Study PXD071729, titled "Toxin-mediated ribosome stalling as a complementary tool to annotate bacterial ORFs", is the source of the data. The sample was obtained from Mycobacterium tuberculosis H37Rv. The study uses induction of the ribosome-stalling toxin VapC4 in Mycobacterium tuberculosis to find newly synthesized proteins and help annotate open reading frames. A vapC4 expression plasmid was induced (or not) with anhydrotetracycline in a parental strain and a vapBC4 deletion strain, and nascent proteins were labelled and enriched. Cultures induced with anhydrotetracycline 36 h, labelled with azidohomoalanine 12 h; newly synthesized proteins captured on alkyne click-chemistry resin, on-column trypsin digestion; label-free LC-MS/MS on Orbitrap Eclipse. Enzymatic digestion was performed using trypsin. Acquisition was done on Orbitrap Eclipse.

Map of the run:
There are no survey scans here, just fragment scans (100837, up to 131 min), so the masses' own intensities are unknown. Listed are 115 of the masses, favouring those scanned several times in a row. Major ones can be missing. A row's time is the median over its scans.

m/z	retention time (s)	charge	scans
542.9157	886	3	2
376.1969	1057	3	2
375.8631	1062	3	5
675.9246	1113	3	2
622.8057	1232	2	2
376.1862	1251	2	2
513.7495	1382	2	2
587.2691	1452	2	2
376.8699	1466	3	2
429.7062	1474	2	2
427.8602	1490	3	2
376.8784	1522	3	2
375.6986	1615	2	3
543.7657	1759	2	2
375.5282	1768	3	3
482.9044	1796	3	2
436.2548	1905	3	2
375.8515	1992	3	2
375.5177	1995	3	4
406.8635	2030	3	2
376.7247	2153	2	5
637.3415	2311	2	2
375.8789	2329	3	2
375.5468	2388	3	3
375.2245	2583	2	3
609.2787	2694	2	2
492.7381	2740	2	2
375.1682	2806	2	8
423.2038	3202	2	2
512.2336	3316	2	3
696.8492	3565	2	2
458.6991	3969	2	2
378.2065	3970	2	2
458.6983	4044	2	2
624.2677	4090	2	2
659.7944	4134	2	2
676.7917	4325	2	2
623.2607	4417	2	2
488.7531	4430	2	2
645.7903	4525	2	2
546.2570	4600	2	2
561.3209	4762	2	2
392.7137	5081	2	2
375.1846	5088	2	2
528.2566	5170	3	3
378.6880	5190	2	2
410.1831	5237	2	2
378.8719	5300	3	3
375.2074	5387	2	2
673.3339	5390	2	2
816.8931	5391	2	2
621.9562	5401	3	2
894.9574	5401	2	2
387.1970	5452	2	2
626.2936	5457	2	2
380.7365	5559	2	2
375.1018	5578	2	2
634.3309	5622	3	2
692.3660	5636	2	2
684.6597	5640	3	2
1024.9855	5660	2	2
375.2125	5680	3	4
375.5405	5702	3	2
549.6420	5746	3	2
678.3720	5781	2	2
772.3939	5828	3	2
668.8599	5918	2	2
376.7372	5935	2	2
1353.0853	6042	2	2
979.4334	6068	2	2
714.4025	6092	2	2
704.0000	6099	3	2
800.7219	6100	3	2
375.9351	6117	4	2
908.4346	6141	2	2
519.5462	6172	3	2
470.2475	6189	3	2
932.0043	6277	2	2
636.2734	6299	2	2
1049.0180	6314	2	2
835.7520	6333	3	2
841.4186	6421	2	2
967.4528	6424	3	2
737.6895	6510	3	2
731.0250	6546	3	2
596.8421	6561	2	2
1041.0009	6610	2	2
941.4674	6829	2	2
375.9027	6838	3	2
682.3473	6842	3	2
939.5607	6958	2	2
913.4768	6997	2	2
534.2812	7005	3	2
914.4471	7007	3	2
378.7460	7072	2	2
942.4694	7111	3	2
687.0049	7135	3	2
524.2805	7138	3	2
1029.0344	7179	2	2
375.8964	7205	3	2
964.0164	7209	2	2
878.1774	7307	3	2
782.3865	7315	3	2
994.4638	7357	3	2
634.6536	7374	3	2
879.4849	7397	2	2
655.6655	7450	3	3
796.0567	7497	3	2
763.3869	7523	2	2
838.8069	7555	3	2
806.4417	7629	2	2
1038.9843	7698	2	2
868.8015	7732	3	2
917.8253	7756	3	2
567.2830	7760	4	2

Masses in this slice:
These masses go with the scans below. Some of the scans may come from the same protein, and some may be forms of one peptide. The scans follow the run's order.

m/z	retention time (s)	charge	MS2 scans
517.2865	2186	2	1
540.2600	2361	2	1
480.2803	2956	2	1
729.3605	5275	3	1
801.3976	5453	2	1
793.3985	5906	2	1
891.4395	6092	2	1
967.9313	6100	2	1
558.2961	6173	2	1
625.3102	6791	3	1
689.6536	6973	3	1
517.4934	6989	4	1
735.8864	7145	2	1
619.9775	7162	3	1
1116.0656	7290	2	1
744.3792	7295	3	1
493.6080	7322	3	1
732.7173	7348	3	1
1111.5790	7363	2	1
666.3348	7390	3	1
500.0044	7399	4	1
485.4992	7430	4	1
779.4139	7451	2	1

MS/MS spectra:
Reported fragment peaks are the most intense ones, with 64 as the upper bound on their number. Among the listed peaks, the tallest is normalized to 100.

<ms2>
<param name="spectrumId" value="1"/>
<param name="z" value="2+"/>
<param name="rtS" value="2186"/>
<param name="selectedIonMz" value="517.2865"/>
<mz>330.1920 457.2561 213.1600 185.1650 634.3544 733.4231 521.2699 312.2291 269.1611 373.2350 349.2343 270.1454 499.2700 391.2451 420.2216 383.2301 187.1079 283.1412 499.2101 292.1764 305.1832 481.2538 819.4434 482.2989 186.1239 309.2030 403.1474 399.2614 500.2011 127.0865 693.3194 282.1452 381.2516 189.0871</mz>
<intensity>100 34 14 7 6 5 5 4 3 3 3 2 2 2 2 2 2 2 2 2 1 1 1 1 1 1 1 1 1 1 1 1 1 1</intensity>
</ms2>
Ranked matches:
1) LTAMRGDIR as its M+1 isotope (50%)
From: Serine acetyltransferase (cysE, P95231), if the peptide is right
What each peak is: none made

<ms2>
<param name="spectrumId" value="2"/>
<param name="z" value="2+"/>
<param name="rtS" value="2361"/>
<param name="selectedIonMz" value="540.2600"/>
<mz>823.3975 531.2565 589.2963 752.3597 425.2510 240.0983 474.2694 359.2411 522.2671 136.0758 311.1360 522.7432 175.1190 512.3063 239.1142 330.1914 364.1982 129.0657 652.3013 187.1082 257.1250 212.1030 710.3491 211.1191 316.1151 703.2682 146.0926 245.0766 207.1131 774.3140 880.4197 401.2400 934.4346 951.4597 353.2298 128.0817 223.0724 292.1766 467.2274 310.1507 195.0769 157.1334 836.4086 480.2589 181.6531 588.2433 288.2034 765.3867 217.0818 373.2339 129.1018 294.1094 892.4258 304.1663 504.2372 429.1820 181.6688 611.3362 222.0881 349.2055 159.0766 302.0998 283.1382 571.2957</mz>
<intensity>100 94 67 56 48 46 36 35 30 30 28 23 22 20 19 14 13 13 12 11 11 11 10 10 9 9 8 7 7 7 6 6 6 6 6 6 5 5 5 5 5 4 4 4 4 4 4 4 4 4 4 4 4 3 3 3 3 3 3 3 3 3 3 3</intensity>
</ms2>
Ranked matches:
1) QQAYDDAIR (99%)
From: Cell division protein FtsX (ftsX, P9WG19)
What each peak is:
ion	m/z
y1	175.1190
y2	288.2034
y3	359.2411
y4	474.2694
y5	589.2963
y6	752.3597
y7	823.3975
y8	951.4597
b2	257.1250
y8-NH3	934.4346
y8-H2O²⁺	467.2274
b2-H2O	239.1142
b2-NH3	240.0983
b3-H2O	310.1507
b3-NH3	311.1360
b5-H2O	588.2433
b6-H2O	703.2682
b7-H2O	774.3140
parent-H2O²⁺	531.2565
int(DDA)	302.0998
imm. Y	136.0758

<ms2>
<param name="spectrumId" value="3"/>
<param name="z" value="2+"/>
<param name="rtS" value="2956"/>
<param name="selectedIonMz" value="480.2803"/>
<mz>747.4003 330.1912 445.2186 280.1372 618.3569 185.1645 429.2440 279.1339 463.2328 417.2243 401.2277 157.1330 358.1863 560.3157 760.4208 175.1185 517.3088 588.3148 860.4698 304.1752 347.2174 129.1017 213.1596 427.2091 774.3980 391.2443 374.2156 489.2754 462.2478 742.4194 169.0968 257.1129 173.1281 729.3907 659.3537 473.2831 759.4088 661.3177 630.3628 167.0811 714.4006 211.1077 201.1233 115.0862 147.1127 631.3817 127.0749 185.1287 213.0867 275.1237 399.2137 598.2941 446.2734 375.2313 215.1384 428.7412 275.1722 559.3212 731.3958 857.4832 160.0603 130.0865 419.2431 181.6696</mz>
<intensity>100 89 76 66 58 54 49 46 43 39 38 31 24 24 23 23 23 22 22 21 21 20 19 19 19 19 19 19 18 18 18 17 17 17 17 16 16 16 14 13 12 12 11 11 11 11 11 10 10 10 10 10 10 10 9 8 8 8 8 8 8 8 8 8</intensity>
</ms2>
Ranked matches:
1) VLETAASLR (99%)
From: Arginine--tRNA ligase (argS, P9WFW5)
What each peak is:
ion	m/z
y1	175.1185
y3	375.2313
y4	446.2734
y5	517.3088
y6	618.3569
y7	747.4003
b2	213.1596
y4-NH3	429.2440
y7-H2O	729.3907
a2	185.1645

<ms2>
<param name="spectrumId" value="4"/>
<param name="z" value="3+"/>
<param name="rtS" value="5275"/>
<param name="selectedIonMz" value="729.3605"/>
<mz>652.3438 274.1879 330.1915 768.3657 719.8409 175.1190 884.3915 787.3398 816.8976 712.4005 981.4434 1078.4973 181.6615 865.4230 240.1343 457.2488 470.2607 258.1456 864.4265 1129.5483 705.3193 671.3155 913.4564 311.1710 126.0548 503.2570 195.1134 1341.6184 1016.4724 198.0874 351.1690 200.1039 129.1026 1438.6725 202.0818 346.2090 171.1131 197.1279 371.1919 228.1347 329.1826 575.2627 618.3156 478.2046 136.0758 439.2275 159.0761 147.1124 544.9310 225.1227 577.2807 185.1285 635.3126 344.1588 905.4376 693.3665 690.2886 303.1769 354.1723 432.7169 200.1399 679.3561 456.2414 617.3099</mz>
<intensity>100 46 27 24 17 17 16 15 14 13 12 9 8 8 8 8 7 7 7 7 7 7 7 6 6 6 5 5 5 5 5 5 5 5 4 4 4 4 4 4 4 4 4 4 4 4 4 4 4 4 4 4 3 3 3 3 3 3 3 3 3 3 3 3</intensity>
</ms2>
Ranked matches:
1) LGSAQPPPPPDAGHPDPGPPER (99%)
From: Probable conserved membrane protein (Rv0227c, P96409)
What each peak is:
ion	m/z
y1	175.1190
y6	652.3438
y8	864.4265
y8²⁺	432.7169
y11	1129.5483
y13	1341.6184
y13²⁺	671.3155
y14	1438.6725
y14²⁺	719.8409
y15²⁺	768.3657
y16²⁺	816.8976
y17²⁺	865.4230
b2	171.1131
b3	258.1456
b4	329.1826
b5	457.2488
y6-NH3	635.3126
b3-H2O	240.1343
b4-H2O	311.1710
b5-H2O	439.2275
int(SA)	159.0761
int(PP)	195.1134
int(AQ)	200.1039
int(GSAQ)	344.1588
int(PDAGH)	478.2046
int(PPDAGH)	575.2627

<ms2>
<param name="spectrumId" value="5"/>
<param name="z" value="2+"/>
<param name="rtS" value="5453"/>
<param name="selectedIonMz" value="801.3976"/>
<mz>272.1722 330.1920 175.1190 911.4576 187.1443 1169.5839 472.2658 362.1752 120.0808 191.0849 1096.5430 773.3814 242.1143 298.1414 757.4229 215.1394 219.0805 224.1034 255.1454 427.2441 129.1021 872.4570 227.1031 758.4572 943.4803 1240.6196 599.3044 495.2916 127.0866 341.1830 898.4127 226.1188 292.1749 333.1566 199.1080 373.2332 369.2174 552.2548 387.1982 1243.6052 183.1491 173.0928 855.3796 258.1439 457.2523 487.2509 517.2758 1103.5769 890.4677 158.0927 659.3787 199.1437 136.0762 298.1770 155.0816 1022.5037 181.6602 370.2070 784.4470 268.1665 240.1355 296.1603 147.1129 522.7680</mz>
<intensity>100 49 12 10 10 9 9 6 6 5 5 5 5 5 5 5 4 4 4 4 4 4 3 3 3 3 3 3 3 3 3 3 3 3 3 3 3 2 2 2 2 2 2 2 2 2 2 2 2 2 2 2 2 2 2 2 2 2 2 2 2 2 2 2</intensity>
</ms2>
Ranked matches:
1) TIM(+15.99)APEAVGESLDPR (99%)
From: Biotin-dependent acetyl-/propionyl-coenzyme A carboxylase beta6 subunit (accD6, P9WQH5)
What each peak is:
ion	m/z
y1	175.1190
y2	272.1722
y3	387.1982
y7	773.3814
y8	872.4570
y9	943.4803
y11	1169.5839
y12	1240.6196
b2	215.1394
b3	362.1752
y1-NH3	158.0927
y2-NH3	255.1454
b3-CH4SO	298.1770
a2	187.1443
int(M(+15.99)A-CO)	191.0849
int(PE-CO)	199.1080
int(M(+15.99)A)	219.0805
int(PE)	227.1031
int(APE)	298.1414

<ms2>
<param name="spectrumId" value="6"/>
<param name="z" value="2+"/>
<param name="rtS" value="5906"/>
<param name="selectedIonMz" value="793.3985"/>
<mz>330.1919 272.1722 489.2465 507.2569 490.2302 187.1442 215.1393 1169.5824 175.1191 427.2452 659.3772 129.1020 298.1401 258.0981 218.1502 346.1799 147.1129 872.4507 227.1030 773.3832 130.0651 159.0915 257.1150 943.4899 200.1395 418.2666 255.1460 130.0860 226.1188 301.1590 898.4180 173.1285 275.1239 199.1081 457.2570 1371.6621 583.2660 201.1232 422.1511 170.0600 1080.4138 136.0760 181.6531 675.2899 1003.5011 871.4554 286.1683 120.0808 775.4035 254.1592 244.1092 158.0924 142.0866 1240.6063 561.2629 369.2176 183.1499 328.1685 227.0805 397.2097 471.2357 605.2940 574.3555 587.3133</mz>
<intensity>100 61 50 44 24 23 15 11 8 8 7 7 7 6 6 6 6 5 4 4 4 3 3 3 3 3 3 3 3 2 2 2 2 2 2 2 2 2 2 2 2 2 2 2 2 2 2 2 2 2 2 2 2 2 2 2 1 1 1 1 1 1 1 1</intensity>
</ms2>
Against scan 5, the neutral mass is about 16.00 Da lighter. Shared peaks include scan 5's b2, y1, y2, y7, y8, y9, y11 and y12. Moved by the same mass: that scan's b3 to 346.1799.
Ranked matches:
1) TIMAPEAVGESLDPR (99%)
From: Biotin-dependent acetyl-/propionyl-coenzyme A carboxylase beta6 subunit (accD6, P9WQH5)
What each peak is:
ion	m/z
y1	175.1191
y2	272.1722
y5	587.3133
y7	773.3832
y8	872.4507
y9	943.4899
y11	1169.5824
y12	1240.6063
y13	1371.6621
b2	215.1393
b3	346.1799
y1-NH3	158.0924
y2-H2O	254.1592
y2-NH3	255.1460
b3-H2O	328.1685
a2	187.1442
int(APE)	298.1401
int(PEAV)	397.2097

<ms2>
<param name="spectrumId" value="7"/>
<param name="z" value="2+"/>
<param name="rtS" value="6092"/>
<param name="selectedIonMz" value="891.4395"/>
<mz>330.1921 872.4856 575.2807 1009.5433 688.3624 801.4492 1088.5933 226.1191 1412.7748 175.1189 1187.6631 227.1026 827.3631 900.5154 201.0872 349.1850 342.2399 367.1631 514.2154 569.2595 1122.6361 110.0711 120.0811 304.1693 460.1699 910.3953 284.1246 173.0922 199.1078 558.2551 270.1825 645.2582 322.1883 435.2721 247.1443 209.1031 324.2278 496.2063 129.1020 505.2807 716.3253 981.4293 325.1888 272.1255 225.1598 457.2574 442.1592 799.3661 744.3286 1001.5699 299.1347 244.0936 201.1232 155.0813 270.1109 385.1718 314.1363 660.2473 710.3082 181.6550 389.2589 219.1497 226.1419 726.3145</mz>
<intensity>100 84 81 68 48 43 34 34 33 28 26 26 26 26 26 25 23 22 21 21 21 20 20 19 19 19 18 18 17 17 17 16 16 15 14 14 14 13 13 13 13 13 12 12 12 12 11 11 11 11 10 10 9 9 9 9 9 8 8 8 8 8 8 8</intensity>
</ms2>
Ranked matches:
1) AEAGDTDIHALLPESSR (99%)
From: Biotin-dependent acetyl-/propionyl-coenzyme A carboxylase beta6 subunit (accD6, P9WQH5)
What each peak is:
ion	m/z
y1	175.1189
y3	349.1850
y5	575.2807
y6	688.3624
y7	801.4492
y8	872.4856
y9	1009.5433
y9²⁺	505.2807
y10	1122.6361
b2	201.0872
b3	272.1255
b7	660.2473
b9	910.3953
b10	981.4293
y5-NH3	558.2551
a2	173.0922
int(AGD)	244.0936
int(PES)	314.1363
int(IHA)	322.1883
int(LLP)	324.2278
int(IHAL)	435.2721
imm. H	110.0711

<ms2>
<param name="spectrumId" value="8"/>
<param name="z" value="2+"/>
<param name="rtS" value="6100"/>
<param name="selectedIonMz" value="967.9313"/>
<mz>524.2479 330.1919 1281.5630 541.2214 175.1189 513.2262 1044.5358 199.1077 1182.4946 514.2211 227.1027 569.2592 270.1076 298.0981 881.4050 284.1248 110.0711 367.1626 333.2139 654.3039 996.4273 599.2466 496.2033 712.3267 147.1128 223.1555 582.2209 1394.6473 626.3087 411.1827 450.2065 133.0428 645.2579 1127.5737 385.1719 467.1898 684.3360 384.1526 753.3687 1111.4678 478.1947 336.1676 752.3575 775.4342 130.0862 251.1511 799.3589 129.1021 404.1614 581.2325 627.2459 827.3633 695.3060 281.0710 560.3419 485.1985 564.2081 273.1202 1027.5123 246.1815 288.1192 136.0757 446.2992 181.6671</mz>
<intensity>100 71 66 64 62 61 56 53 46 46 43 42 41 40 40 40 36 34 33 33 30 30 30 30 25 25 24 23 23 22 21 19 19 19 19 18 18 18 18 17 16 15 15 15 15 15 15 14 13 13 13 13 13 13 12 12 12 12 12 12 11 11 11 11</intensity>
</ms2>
Ranked matches:
1) SGVC(+57.02)HIVADDELDAYDR (99%)
From: Biotin-dependent acetyl-/propionyl-coenzyme A carboxylase beta6 subunit (accD6, P9WQH5)
What each peak is:
ion	m/z
y1	175.1189
y4	524.2479
y6	752.3575
y7	881.4050
y8	996.4273
y9	1111.4678
y10	1182.4946
y11	1281.5630
y12	1394.6473
b4	404.1614
b5	541.2214
b6	654.3039
b7	753.3687
y2-NH3	273.1202
a5	513.2262
a6	626.3087
int(C(+57.02)HI)	411.1827
imm. H	110.0711
imm. C(cam)	133.0428
imm. Y	136.0757

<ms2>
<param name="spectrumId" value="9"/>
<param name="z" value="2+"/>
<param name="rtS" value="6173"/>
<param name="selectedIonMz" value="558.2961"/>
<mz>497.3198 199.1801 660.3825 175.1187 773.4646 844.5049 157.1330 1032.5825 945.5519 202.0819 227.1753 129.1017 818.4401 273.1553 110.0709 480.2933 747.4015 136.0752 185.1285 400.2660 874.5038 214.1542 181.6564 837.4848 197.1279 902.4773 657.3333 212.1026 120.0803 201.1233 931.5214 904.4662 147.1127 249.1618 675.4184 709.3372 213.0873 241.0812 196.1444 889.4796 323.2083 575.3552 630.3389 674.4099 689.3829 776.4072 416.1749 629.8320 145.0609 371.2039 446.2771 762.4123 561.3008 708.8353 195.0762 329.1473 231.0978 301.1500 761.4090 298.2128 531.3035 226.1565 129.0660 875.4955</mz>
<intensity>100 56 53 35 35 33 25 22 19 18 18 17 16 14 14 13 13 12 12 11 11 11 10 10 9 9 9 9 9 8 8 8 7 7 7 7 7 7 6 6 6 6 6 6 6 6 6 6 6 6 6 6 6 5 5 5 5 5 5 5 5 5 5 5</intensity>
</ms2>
Ranked matches: no confident match
A peptide near this m/z would explain some peaks: ILSGGVDSTALYPPKR/3 at m/z 558.65, with y1 175.1187, b2 227.1753, y3 400.2660, y4 497.3198, y5 660.3825, y6 773.4646, y7 844.5049, y8 945.5519, y9 1032.5825

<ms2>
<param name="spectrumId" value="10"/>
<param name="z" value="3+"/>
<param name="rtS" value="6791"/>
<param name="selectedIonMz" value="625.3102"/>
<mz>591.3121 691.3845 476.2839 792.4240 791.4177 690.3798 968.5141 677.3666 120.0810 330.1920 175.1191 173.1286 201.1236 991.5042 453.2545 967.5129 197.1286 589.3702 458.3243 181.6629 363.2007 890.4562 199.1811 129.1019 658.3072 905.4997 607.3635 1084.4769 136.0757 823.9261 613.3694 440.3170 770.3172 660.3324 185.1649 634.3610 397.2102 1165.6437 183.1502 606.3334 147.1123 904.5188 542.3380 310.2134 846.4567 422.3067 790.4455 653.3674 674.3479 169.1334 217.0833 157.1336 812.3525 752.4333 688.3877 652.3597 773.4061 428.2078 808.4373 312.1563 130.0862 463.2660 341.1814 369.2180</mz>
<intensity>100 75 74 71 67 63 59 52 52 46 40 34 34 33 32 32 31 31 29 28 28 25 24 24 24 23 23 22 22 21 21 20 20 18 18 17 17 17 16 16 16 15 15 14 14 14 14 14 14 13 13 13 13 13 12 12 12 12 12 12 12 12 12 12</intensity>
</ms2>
Ranked matches:
1) IPEHGDYASNLAM(+15.99)QLAK (90%)
From: Arginine--tRNA ligase (argS, P9WFW5)
What each peak is:
ion	m/z
y1	147.1123
y5	606.3334
y6	677.3666
y7	790.4455
b7	812.3525
b10	1084.4769
y1-H2O	129.1019
y1-NH3	130.0862
y2-NH3	201.1236
y6-CH4SO	613.3694
y6-NH3	660.3324
a2	183.1502
imm. Y	136.0757
Probably mixed in: VPIPTGSVTDLTVDLSTR/3 at m/z 624.34, with y1 175.1191, b2 197.1286, b3 310.2134, y3 363.2007, y4 476.2839, y5 591.3121, y6 690.3798, b10 967.5129

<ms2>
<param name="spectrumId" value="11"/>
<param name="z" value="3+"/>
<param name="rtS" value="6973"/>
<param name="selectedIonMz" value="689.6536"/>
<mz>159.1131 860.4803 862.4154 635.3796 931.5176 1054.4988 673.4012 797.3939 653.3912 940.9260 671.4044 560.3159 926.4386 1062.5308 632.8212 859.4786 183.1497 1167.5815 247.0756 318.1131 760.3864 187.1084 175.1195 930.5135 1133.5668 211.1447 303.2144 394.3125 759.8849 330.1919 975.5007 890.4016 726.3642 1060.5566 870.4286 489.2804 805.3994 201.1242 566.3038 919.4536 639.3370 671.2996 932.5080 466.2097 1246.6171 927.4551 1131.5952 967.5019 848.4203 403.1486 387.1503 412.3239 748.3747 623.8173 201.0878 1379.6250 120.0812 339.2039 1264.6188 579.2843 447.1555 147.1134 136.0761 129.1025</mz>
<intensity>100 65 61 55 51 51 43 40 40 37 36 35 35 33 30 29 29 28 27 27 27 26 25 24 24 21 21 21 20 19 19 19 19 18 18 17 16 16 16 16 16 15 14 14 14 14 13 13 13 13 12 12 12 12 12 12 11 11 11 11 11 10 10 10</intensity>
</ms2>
Ranked matches:
1) SVTGEDVDMASLGGPETHHK (99%)
From: Biotin-dependent acetyl-/propionyl-coenzyme A carboxylase beta6 subunit (accD6, P9WQH5)
What each peak is:
ion	m/z
y1	147.1134
y6	748.3747
y7	805.3994
y8	862.4154
y9	975.5007
y10	1062.5308
y11	1133.5668
y12	1264.6188
y12²⁺	632.8212
y13	1379.6250
y17²⁺	890.4016
y18²⁺	940.9260
b2	187.1084
y1-H2O	129.1025
y12-H2O	1246.6171
a2	159.1131
int(DMA)	318.1131
int(TGED)	403.1486

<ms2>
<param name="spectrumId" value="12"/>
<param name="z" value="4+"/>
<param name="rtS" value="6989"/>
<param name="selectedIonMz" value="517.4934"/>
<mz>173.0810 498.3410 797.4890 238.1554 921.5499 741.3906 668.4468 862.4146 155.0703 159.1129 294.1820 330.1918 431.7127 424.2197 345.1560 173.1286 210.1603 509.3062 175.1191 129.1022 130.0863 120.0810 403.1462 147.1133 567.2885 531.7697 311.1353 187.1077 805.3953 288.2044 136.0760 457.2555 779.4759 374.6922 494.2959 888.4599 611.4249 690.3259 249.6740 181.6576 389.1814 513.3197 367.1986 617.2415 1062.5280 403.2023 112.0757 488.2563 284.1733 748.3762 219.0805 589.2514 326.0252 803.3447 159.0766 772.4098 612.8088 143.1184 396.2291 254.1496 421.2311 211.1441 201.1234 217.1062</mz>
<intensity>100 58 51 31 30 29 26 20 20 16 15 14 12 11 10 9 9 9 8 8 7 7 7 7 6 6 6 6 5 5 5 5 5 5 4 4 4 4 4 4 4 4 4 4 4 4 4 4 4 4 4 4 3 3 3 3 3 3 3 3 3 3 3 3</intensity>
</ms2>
The same neutral mass as scan 11, in a different charge state and at about the same time. Shared peaks include scan 11's b2, y1, y6, y7, y8 and y10.
Ranked matches:
1) SVTGEDVDMASLGGPETHHK (99%)
From: Biotin-dependent acetyl-/propionyl-coenzyme A carboxylase beta6 subunit (accD6, P9WQH5)
What each peak is:
ion	m/z
y1	147.1133
y2	284.1733
y3	421.2311
y6	748.3762
y6²⁺	374.6922
y7	805.3953
y7²⁺	403.2023
y8	862.4146
y8²⁺	431.7127
y9²⁺	488.2563
y10	1062.5280
y10²⁺	531.7697
y11²⁺	567.2885
y13²⁺	690.3259
b2	187.1077
b6	589.2514
b8	803.3447
y1-H2O	129.1022
y1-NH3	130.0863
a2	159.1129

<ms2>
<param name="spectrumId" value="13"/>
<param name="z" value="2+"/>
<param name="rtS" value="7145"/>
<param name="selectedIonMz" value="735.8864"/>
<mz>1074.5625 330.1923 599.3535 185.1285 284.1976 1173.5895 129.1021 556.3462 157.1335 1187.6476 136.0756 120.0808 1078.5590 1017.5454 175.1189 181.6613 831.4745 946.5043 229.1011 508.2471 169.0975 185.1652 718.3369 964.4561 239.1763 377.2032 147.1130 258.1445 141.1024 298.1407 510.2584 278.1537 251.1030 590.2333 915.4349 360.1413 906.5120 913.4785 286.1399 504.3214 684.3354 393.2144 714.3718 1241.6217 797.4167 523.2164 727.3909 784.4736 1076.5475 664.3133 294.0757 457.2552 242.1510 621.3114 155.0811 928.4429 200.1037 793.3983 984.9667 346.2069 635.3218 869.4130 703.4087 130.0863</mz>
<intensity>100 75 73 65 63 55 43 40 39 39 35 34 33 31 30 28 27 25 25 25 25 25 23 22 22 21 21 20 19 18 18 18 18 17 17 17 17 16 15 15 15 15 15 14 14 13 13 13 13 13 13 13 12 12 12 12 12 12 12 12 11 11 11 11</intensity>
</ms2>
Ranked matches:
1) KTYPYFDPIAQK (90%)
From: Probable conserved membrane protein (Rv0227c, P96409)
What each peak is:
ion	m/z
y1	147.1130
y3	346.2069
y5	556.3462
y9	1078.5590
y10	1241.6217
y10²⁺	621.3114
b3	393.2144
y1-H2O	129.1021
y1-NH3	130.0863
y2-NH3	258.1445
b5-H2O	635.3218
imm. F	120.0808
imm. Y	136.0756
Probably mixed in: IAVIGADGAAQLLMK/2 at m/z 735.92, with b2 185.1285, y2 278.1537, b3 284.1976, y4 504.3214, y8 831.4745, y9 946.5043, y10 1017.5454, y11 1074.5625, y12 1187.6476

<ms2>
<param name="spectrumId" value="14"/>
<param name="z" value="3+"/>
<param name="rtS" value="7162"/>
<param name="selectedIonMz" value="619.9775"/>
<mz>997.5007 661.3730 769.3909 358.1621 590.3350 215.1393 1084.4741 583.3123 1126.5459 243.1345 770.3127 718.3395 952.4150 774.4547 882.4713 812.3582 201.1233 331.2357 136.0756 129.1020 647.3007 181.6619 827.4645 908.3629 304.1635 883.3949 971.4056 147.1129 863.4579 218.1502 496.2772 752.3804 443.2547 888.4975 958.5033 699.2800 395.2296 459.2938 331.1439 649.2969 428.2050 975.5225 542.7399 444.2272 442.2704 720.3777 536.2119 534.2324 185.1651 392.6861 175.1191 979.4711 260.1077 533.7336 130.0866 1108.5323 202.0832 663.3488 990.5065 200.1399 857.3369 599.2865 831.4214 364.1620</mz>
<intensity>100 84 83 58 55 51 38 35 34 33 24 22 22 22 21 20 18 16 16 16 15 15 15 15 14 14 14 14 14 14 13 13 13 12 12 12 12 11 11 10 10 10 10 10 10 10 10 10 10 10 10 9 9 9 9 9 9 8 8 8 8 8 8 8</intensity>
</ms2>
Against scan 10, this peptide measures about 16.00 Da lighter. The peaks in common include that scan's b7, b10 and y1. Shifted by that mass: scan 10's y5 to 590.3350, y6 to 661.3730, y7 to 774.4547.
Ranked matches:
1) IPEHGDYASNLAMQLAK (99%)
From: Arginine--tRNA ligase (argS, P9WFW5)
What each peak is:
ion	m/z
y1	147.1129
y2	218.1502
y3	331.2357
y4	459.2938
y5	590.3350
y6	661.3730
y7	774.4547
y8	888.4975
y9	975.5225
b6	649.2969
b7	812.3582
b8	883.3949
b10	1084.4741
b10²⁺	542.7399
b11²⁺	599.2865
y1-H2O	129.1020
y1-NH3	130.0866
y2-H2O	200.1399
y2-NH3	201.1233
y4-NH3	442.2704
y9-NH3	958.5033
b9-H2O	952.4150
b10-H2O²⁺	533.7336
b10-NH3²⁺	534.2324
int(AMQ)	331.1439
int(PEH)	364.1620
int(LAMQ)	444.2272
int(PEHGD)	536.2119
int(PEHGDY)	699.2800
imm. Y	136.0756
Probably mixed in: LEDIWSTFTK/2 at m/z 620.32, with b2 243.1345, b3 358.1621, y3 395.2296, y4 496.2772, y5 583.3123, y6 769.3909, y7 882.4713, y8 997.5007, y9 1126.5459

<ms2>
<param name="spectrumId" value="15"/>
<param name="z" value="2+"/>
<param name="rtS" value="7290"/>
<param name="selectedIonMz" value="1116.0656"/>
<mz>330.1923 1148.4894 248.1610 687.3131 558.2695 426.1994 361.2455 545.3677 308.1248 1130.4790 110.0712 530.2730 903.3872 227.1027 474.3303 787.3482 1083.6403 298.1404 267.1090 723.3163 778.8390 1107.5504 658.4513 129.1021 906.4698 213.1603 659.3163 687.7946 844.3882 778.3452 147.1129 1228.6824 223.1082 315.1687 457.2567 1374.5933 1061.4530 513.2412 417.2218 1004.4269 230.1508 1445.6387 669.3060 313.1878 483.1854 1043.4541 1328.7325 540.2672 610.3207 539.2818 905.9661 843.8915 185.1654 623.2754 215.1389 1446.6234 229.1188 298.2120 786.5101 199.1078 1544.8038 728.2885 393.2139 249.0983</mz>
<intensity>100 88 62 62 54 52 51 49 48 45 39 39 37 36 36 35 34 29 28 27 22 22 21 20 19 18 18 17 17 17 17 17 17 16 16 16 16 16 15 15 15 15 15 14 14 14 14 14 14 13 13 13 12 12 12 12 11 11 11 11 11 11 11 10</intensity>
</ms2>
Ranked matches:
1) SYGLHETDTGSPEAQIALLTK (99%)
From: Small ribosomal subunit protein uS15 (rpsO, P9WH55)
What each peak is:
ion	m/z
y1	147.1129
y2	248.1610
y3	361.2455
y4	474.3303
y5	545.3677
y6	658.4513
y7	786.5101
y10	1083.6403
y13	1328.7325
y15	1544.8038
y17²⁺	905.9661
b3	308.1248
b5	558.2695
b6	687.3131
b8	903.3872
b9	1004.4269
b10	1061.4530
b11	1148.4894
b12²⁺	623.2754
b13	1374.5933
b13²⁺	687.7946
b14	1445.6387
b14²⁺	723.3163
b15²⁺	787.3482
b16²⁺	843.8915
y1-H2O	129.1021
y2-H2O	230.1508
b6-H2O	669.3060
b10-H2O	1043.4541
b11-H2O	1130.4790
b15-H2O²⁺	778.3452
b15-NH3²⁺	778.8390
a2	223.1082
a5	530.2730
a6	659.3163
parent-NH3²⁺	1107.5504
int(PE-CO)	199.1078
int(LT)	215.1389
int(PE)	227.1027
int(HE-H2O)	249.0983
int(HE)	267.1090
int(PEA)	298.1404
int(IAL)	298.2120
int(AQI)	313.1878
int(PEAQ)	426.1994
int(HETD)	483.1854
int(PEAQI)	539.2818
int(PEAQIA)	610.3207
imm. H	110.0712
b16²⁺+i	844.3882
y17²⁺+i	906.4698

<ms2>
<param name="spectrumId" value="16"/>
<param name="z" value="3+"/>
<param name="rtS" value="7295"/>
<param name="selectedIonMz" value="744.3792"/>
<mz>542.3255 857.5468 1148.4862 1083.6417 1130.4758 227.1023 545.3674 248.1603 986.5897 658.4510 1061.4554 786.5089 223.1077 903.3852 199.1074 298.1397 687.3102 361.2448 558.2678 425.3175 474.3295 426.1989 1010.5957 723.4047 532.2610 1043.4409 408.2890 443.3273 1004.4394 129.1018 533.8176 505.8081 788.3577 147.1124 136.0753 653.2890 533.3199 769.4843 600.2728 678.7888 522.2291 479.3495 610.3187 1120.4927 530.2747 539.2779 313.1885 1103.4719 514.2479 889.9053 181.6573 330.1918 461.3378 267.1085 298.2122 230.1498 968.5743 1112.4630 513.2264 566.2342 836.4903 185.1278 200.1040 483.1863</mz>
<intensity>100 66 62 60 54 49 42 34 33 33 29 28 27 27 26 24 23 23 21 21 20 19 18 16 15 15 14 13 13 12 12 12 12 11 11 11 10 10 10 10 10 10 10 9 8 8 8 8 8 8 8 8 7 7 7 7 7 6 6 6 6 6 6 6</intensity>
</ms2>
The same neutral mass as scan 15, in a different charge state and at about the same time. Recurring here: that scan's y1, y2, y3, y4, y5, y6, y7 and y10.
Ranked matches:
1) SYGLHETDTGSPEAQIALLTK (99%)
From: Small ribosomal subunit protein uS15 (rpsO, P9WH55)
What each peak is:
ion	m/z
y1	147.1124
y2	248.1603
y3	361.2448
y4	474.3295
y5	545.3674
y6	658.4510
y7	786.5089
y8	857.5468
y9	986.5897
y10	1083.6417
y10²⁺	542.3255
b5	558.2678
b6	687.3102
b7	788.3577
b8	903.3852
b9	1004.4394
b10	1061.4554
b11	1148.4862
y1-H2O	129.1018
y2-H2O	230.1498
y7-NH3	769.4843
y9-H2O	968.5743
y10-H2O²⁺	533.3199
b10-H2O	1043.4409
b10-H2O²⁺	522.2291
b11-H2O	1130.4758
b13-H2O²⁺	678.7888
a2	223.1077
a5	530.2747
a11	1120.4927
int(IA)	185.1278
int(PE-CO)	199.1074
int(AQ)	200.1040
int(PE)	227.1023
int(HE)	267.1085
int(PEA)	298.1397
int(IAL)	298.2122
int(AQI)	313.1885
int(PEAQ)	426.1989
int(HETD)	483.1863
int(PEAQIA)	610.3187
imm. Y	136.0753
y10-H2O²⁺+i	533.8176

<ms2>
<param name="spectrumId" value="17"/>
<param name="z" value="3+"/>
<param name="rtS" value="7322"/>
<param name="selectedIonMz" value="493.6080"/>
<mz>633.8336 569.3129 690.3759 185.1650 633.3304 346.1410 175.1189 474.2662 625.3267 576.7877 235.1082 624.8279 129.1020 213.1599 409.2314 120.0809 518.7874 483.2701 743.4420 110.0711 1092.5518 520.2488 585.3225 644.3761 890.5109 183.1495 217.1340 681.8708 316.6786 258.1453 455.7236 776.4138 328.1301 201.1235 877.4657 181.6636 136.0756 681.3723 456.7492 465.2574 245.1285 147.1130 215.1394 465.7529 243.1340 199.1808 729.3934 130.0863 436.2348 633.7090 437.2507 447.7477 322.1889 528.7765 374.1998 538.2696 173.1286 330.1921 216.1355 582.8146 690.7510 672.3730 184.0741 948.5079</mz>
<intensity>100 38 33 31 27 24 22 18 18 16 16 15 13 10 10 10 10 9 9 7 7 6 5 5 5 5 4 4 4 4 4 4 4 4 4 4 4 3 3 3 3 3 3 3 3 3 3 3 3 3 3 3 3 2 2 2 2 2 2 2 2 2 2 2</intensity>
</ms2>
Ranked matches:
1) VLETAASLREPHR (99%)
From: Arginine--tRNA ligase (argS, P9WFW5)
What each peak is:
ion	m/z
y1	175.1189
y3	409.2314
y4	538.2696
y7²⁺	447.7477
y8²⁺	483.2701
y9²⁺	518.7874
y10²⁺	569.3129
y11²⁺	633.8336
y12²⁺	690.3759
b2	213.1599
b6	585.3225
y7-NH3	877.4657
y8-NH3	948.5079
y8-H2O²⁺	474.2662
y11-H2O²⁺	624.8279
y11-NH3²⁺	625.3267
y12-H2O²⁺	681.3723
y12-NH3²⁺	681.8708
a2	185.1650
int(SL-CO)	173.1286
int(SL)	201.1235
int(LE-CO)	215.1394
int(LE)	243.1340
imm. H	110.0711

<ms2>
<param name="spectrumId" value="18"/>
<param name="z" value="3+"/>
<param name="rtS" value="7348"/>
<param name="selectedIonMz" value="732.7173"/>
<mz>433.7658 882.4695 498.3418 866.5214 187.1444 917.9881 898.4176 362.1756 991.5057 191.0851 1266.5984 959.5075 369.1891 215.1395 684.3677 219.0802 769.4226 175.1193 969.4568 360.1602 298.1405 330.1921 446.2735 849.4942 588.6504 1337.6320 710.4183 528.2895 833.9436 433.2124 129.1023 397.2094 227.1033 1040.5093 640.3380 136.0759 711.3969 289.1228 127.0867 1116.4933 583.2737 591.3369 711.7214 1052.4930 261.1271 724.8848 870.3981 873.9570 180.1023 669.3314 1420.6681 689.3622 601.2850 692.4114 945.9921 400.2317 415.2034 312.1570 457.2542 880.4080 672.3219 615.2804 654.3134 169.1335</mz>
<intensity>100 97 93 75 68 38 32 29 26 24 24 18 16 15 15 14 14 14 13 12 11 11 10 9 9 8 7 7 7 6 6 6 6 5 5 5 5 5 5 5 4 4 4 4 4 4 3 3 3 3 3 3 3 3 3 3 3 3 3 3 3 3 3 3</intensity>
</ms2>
Compared with scan 5, this peptide measures about 594.35 Da heavier. The peaks in common include scan 5's b2, b3 and y1. Moved by the same mass: that scan's y2 to 866.5214 (y7 here).
Ranked matches:
1) TIM(+15.99)APEAVGESLDPRDPLLR (99%)
From: Biotin-dependent acetyl-/propionyl-coenzyme A carboxylase beta6 subunit (accD6, P9WQH5)
What each peak is:
ion	m/z
y1	175.1193
y4	498.3418
y7	866.5214
y7²⁺	433.7658
y10²⁺	591.3369
y12²⁺	684.3677
y14²⁺	769.4226
y15²⁺	833.9436
y16²⁺	882.4695
y17²⁺	917.9881
y18²⁺	991.5057
b2	215.1395
b3	362.1756
b4	433.2124
y7-NH3	849.4942
y16-NH3²⁺	873.9570
y18-CH4SO²⁺	959.5075
b4-H2O	415.2034
a2	187.1444
int(M(+15.99)A-CO)	191.0851
int(M(+15.99)A)	219.0802
int(PE)	227.1033
int(IM(+15.99))	261.1271
int(APE)	298.1405
int(DPR)	369.1891
int(PEAV)	397.2094
int(PEAVGE)	583.2737
int(PRDPLL)	692.4114

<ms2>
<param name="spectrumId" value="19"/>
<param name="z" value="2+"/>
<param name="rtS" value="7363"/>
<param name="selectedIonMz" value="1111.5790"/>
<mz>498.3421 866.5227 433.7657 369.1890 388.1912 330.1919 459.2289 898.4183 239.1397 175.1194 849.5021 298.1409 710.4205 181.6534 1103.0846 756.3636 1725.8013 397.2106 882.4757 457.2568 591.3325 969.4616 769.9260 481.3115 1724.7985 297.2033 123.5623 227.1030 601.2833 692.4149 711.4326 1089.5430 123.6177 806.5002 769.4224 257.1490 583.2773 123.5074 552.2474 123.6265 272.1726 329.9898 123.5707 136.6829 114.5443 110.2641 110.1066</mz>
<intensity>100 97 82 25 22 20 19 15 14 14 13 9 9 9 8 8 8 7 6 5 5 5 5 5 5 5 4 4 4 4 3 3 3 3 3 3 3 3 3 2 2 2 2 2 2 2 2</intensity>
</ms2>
Against scan 18, the neutral mass is about 26.01 Da heavier. The peaks in common include scan 18's y1, y4, y7, y10²⁺, y14²⁺ and y16²⁺. Moved by the same mass: that scan's b3 to 388.1912, b4 to 459.2289.
Ranked matches:
1) (+42.01)-TIMAPEAVGESLDPRDPLLR (90%)
From: Biotin-dependent acetyl-/propionyl-coenzyme A carboxylase beta6 subunit (accD6, P9WQH5)
What each peak is:
ion	m/z
y1	175.1194
y4	498.3421
y7	866.5227
y10²⁺	591.3325
y14²⁺	769.4224
y16²⁺	882.4757
b2	257.1490
b3	388.1912
b4	459.2289
b7	756.3636
y4-NH3	481.3115
y7-NH3	849.5021
b2-H2O	239.1397
int(PE)	227.1030
int(APE)	298.1409
int(DPR)	369.1890
int(PEAV)	397.2106
int(PEAVGE)	583.2773
int(PRDPLL)	692.4149
y14²⁺+i	769.9260

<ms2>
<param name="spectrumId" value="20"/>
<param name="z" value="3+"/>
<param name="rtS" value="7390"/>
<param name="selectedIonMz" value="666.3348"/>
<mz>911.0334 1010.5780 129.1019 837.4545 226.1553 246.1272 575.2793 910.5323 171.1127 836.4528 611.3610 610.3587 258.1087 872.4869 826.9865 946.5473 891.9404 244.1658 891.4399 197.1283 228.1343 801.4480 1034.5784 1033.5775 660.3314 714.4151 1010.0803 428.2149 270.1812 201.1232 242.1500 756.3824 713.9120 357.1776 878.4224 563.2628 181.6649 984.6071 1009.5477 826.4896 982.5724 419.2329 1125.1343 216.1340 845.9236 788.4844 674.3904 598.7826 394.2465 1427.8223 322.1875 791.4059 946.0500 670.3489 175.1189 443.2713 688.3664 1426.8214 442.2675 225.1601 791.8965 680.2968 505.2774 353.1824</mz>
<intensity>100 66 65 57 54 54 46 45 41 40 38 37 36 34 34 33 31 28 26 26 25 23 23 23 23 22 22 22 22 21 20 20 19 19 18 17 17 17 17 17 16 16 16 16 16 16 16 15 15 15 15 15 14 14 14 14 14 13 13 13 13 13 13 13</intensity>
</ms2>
Against scan 7, the neutral mass is about 215.12 Da heavier. The peaks in common include that scan's y1, y5, y6, y7, y8, y9 and y9²⁺.
Ranked matches:
1) SKAEAGDTDIHALLPESSR (90%)
From: Biotin-dependent acetyl-/propionyl-coenzyme A carboxylase beta6 subunit (accD6, P9WQH5)
What each peak is:
ion	m/z
y1	175.1189
y5	575.2793
y6	688.3664
y7	801.4480
y8	872.4869
y9	1009.5477
y9²⁺	505.2774
y15²⁺	791.4059
y17²⁺	891.4399
b2	216.1340
b11²⁺	563.2628
b12²⁺	598.7826
y6-H2O	670.3489
parent-H2O³⁺	660.3314
y17²⁺+i	891.9404
Probably mixed in: IGVAADIGAAPAPKPAPKPVPEPAPTPK/4 at m/z 665.13, with b2 171.1127, y2 244.1658, b3 270.1812, y4 442.2675, y6 610.3587, y8 836.4528

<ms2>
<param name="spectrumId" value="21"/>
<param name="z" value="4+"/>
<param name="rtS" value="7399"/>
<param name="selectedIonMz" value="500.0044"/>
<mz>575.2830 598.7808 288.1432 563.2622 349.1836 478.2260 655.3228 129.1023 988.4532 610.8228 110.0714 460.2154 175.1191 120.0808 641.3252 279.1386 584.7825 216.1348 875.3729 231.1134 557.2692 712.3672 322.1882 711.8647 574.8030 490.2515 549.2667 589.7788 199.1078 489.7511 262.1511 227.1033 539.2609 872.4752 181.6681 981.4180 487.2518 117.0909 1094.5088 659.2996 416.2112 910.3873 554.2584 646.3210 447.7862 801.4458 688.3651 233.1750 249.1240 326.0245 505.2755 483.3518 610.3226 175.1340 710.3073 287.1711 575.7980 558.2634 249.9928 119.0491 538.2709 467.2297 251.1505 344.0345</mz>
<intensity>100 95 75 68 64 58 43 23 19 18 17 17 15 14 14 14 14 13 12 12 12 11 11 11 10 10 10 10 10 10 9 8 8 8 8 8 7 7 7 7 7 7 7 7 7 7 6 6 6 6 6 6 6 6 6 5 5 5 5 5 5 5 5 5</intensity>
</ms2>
Same neutral mass as scan 20, in a different charge state and at about the same time. Shared peaks include scan 20's b2, b11²⁺, b12²⁺, y1, y5, y6, y7 and y9²⁺.
Ranked matches:
1) SKAEAGDTDIHALLPESSR (99%)
From: Biotin-dependent acetyl-/propionyl-coenzyme A carboxylase beta6 subunit (accD6, P9WQH5)
What each peak is:
ion	m/z
y1	175.1191
y2	262.1511
y3	349.1836
y4	478.2260
y5	575.2830
y5²⁺	288.1432
y6	688.3651
y7	801.4458
y9²⁺	505.2755
b2	216.1348
b3	287.1711
b4	416.2112
b5	487.2518
b7	659.2996
b9	875.3729
b10	988.4532
b11²⁺	563.2622
b12²⁺	598.7808
b13²⁺	655.3228
b14²⁺	711.8647
y4-H2O	460.2154
y5-H2O	557.2692
y5-H2O²⁺	279.1386
y11-H2O²⁺	610.3226
y11-NH3²⁺	610.8228
b2-NH3	199.1078
b11-H2O²⁺	554.2584
b12-H2O²⁺	589.7788
b13-H2O²⁺	646.3210
int(PE)	227.1033
int(IH)	251.1505
int(IHA)	322.1882
imm. H	110.0714
b14²⁺+i	712.3672

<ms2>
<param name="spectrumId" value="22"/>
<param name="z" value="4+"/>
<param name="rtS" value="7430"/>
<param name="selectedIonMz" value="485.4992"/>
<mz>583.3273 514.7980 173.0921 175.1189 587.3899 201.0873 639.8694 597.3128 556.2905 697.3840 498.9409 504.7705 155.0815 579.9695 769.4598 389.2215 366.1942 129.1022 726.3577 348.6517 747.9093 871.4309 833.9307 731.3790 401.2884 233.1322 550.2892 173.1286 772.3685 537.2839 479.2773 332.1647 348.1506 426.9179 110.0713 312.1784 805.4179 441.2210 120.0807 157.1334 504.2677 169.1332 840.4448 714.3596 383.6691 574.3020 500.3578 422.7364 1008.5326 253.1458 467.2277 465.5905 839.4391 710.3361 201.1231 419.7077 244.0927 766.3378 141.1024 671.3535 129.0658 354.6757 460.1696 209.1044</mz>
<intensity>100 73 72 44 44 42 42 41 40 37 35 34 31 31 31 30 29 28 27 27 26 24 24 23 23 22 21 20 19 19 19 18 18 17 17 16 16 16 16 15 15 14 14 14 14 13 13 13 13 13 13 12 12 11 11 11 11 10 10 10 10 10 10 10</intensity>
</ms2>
Ranked matches:
1) AEAGDTDIHALLPESSRR as its M+1 isotope (99%)
From: Biotin-dependent acetyl-/propionyl-coenzyme A carboxylase beta6 subunit (accD6, P9WQH5)
What each peak is:
ion	m/z
y1	175.1189
y4²⁺	253.1458
y6	731.3790
y6²⁺	366.1942
y7²⁺	422.7364
y8²⁺	479.2773
y9²⁺	514.7980
y10²⁺	583.3273
y10³⁺	389.2215
y11²⁺	639.8694
y11³⁺	426.9179
y12²⁺	697.3840
y13²⁺	747.9093
y13³⁺	498.9409
y14²⁺	805.4179
y14³⁺	537.2839
y15²⁺	833.9307
y15³⁺	556.2905
y16³⁺	579.9695
b2	201.0873
y6-NH3	714.3596
a2	173.0921
int(AG)	129.0658
int(HA)	209.1044
int(AGD)	244.0927
int(TDIH)	467.2277
imm. H	110.0713

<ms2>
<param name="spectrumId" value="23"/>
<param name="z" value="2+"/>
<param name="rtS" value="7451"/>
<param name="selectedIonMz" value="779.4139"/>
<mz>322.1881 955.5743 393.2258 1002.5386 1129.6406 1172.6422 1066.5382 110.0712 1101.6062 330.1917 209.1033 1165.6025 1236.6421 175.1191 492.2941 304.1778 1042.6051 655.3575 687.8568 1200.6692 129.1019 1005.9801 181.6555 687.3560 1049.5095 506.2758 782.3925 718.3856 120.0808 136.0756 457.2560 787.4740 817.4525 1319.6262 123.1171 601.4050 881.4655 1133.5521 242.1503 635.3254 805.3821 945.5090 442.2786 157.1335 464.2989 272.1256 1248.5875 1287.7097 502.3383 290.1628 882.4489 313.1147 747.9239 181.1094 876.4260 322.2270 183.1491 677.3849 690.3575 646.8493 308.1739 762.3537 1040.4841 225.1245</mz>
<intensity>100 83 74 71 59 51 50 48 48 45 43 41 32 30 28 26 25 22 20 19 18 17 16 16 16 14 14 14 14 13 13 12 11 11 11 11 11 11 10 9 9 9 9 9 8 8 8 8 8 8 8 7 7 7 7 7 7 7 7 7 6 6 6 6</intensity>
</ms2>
Ranked matches:
1) ALHAVGQVFEAM(+15.99)IR (99%)
From: Biotin-dependent acetyl-/propionyl-coenzyme A carboxylase beta6 subunit (accD6, P9WQH5)
What each peak is:
ion	m/z
y1	175.1191
y4	506.2758
y5	635.3254
y6	782.3925
y7	881.4655
y9	1066.5382
y10	1165.6025
y11	1236.6421
y12²⁺	687.3560
b3	322.1881
b4	393.2258
b5	492.2941
b7	677.3849
y4-CH4SO	442.2786
y6-CH4SO	718.3856
y9-CH4SO	1002.5386
y9-NH3	1049.5095
y10-CH4SO	1101.6062
y11-CH4SO	1172.6422
y12-CH4SO²⁺	655.3575
b3-H2O	304.1778
a2	157.1335
a5	464.2989
int(HAV)	308.1739
imm. H	110.0712
imm. F	120.0808
y12²⁺+i	687.8568
Probably mixed in: VGDSASSPAWVTLLR/2 at m/z 779.92, with b3 272.1256, y4 502.3383, y5 601.4050, y8 955.5743, y9 1042.6051, y10 1129.6406, y11 1200.6692, y12 1287.7097

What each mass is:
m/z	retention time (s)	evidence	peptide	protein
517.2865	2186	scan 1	LTAMRGDIR as its M+1 isotope (only a guess)	cysE, if the peptide is right
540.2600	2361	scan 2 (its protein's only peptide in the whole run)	QQAYDDAIR	ftsX (rests on one peptide)
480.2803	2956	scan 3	VLETAASLR	argS
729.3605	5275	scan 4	LGSAQPPPPPDAGHPDPGPPER	Probable conserved membrane protein (P96409)
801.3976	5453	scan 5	TIM(+15.99)APEAVGESLDPR	accD6
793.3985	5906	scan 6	TIMAPEAVGESLDPR	accD6
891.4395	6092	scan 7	AEAGDTDIHALLPESSR	accD6
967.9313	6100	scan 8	SGVC(+57.02)HIVADDELDAYDR	accD6
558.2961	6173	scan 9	unlabelled	-
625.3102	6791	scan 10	IPEHGDYASNLAM(+15.99)QLAK	argS
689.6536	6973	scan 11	SVTGEDVDMASLGGPETHHK	accD6
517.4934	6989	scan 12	SVTGEDVDMASLGGPETHHK	accD6
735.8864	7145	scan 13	KTYPYFDPIAQK	Probable conserved membrane protein (P96409)
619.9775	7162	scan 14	IPEHGDYASNLAMQLAK	argS
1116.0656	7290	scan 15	SYGLHETDTGSPEAQIALLTK	rpsO
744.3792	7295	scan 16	SYGLHETDTGSPEAQIALLTK	rpsO
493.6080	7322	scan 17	VLETAASLREPHR	argS
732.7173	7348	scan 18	TIM(+15.99)APEAVGESLDPRDPLLR	accD6
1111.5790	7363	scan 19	(+42.01)-TIMAPEAVGESLDPRDPLLR	accD6
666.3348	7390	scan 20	SKAEAGDTDIHALLPESSR	accD6
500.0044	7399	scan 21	SKAEAGDTDIHALLPESSR	accD6
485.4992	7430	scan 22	AEAGDTDIHALLPESSRR as its M+1 isotope	accD6
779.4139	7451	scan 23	ALHAVGQVFEAM(+15.99)IR	accD6

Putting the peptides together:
- Scans 3, 10, 14 and 17: 3 peptides of Arginine--tRNA ligase (argS, P9WFW5). These scans cover residues 39-55 and 476-488 of its 550 residues.
- Scans 4 and 13: 2 peptides of Probable conserved membrane protein (Rv0227c, P96409). These scans cover residues 166-177 and 399-420 of its 421 residues.
- Scans 5, 6, 7, 8, 11, 12, 18, 19, 20, 21, 22 and 23: 8 peptides of Biotin-dependent acetyl-/propionyl-coenzyme A carboxylase beta6 subunit (accD6, P9WQH5). These scans cover residues 2-21, 107-120, 167-186, 188-204 and 221-240 of its 473 residues.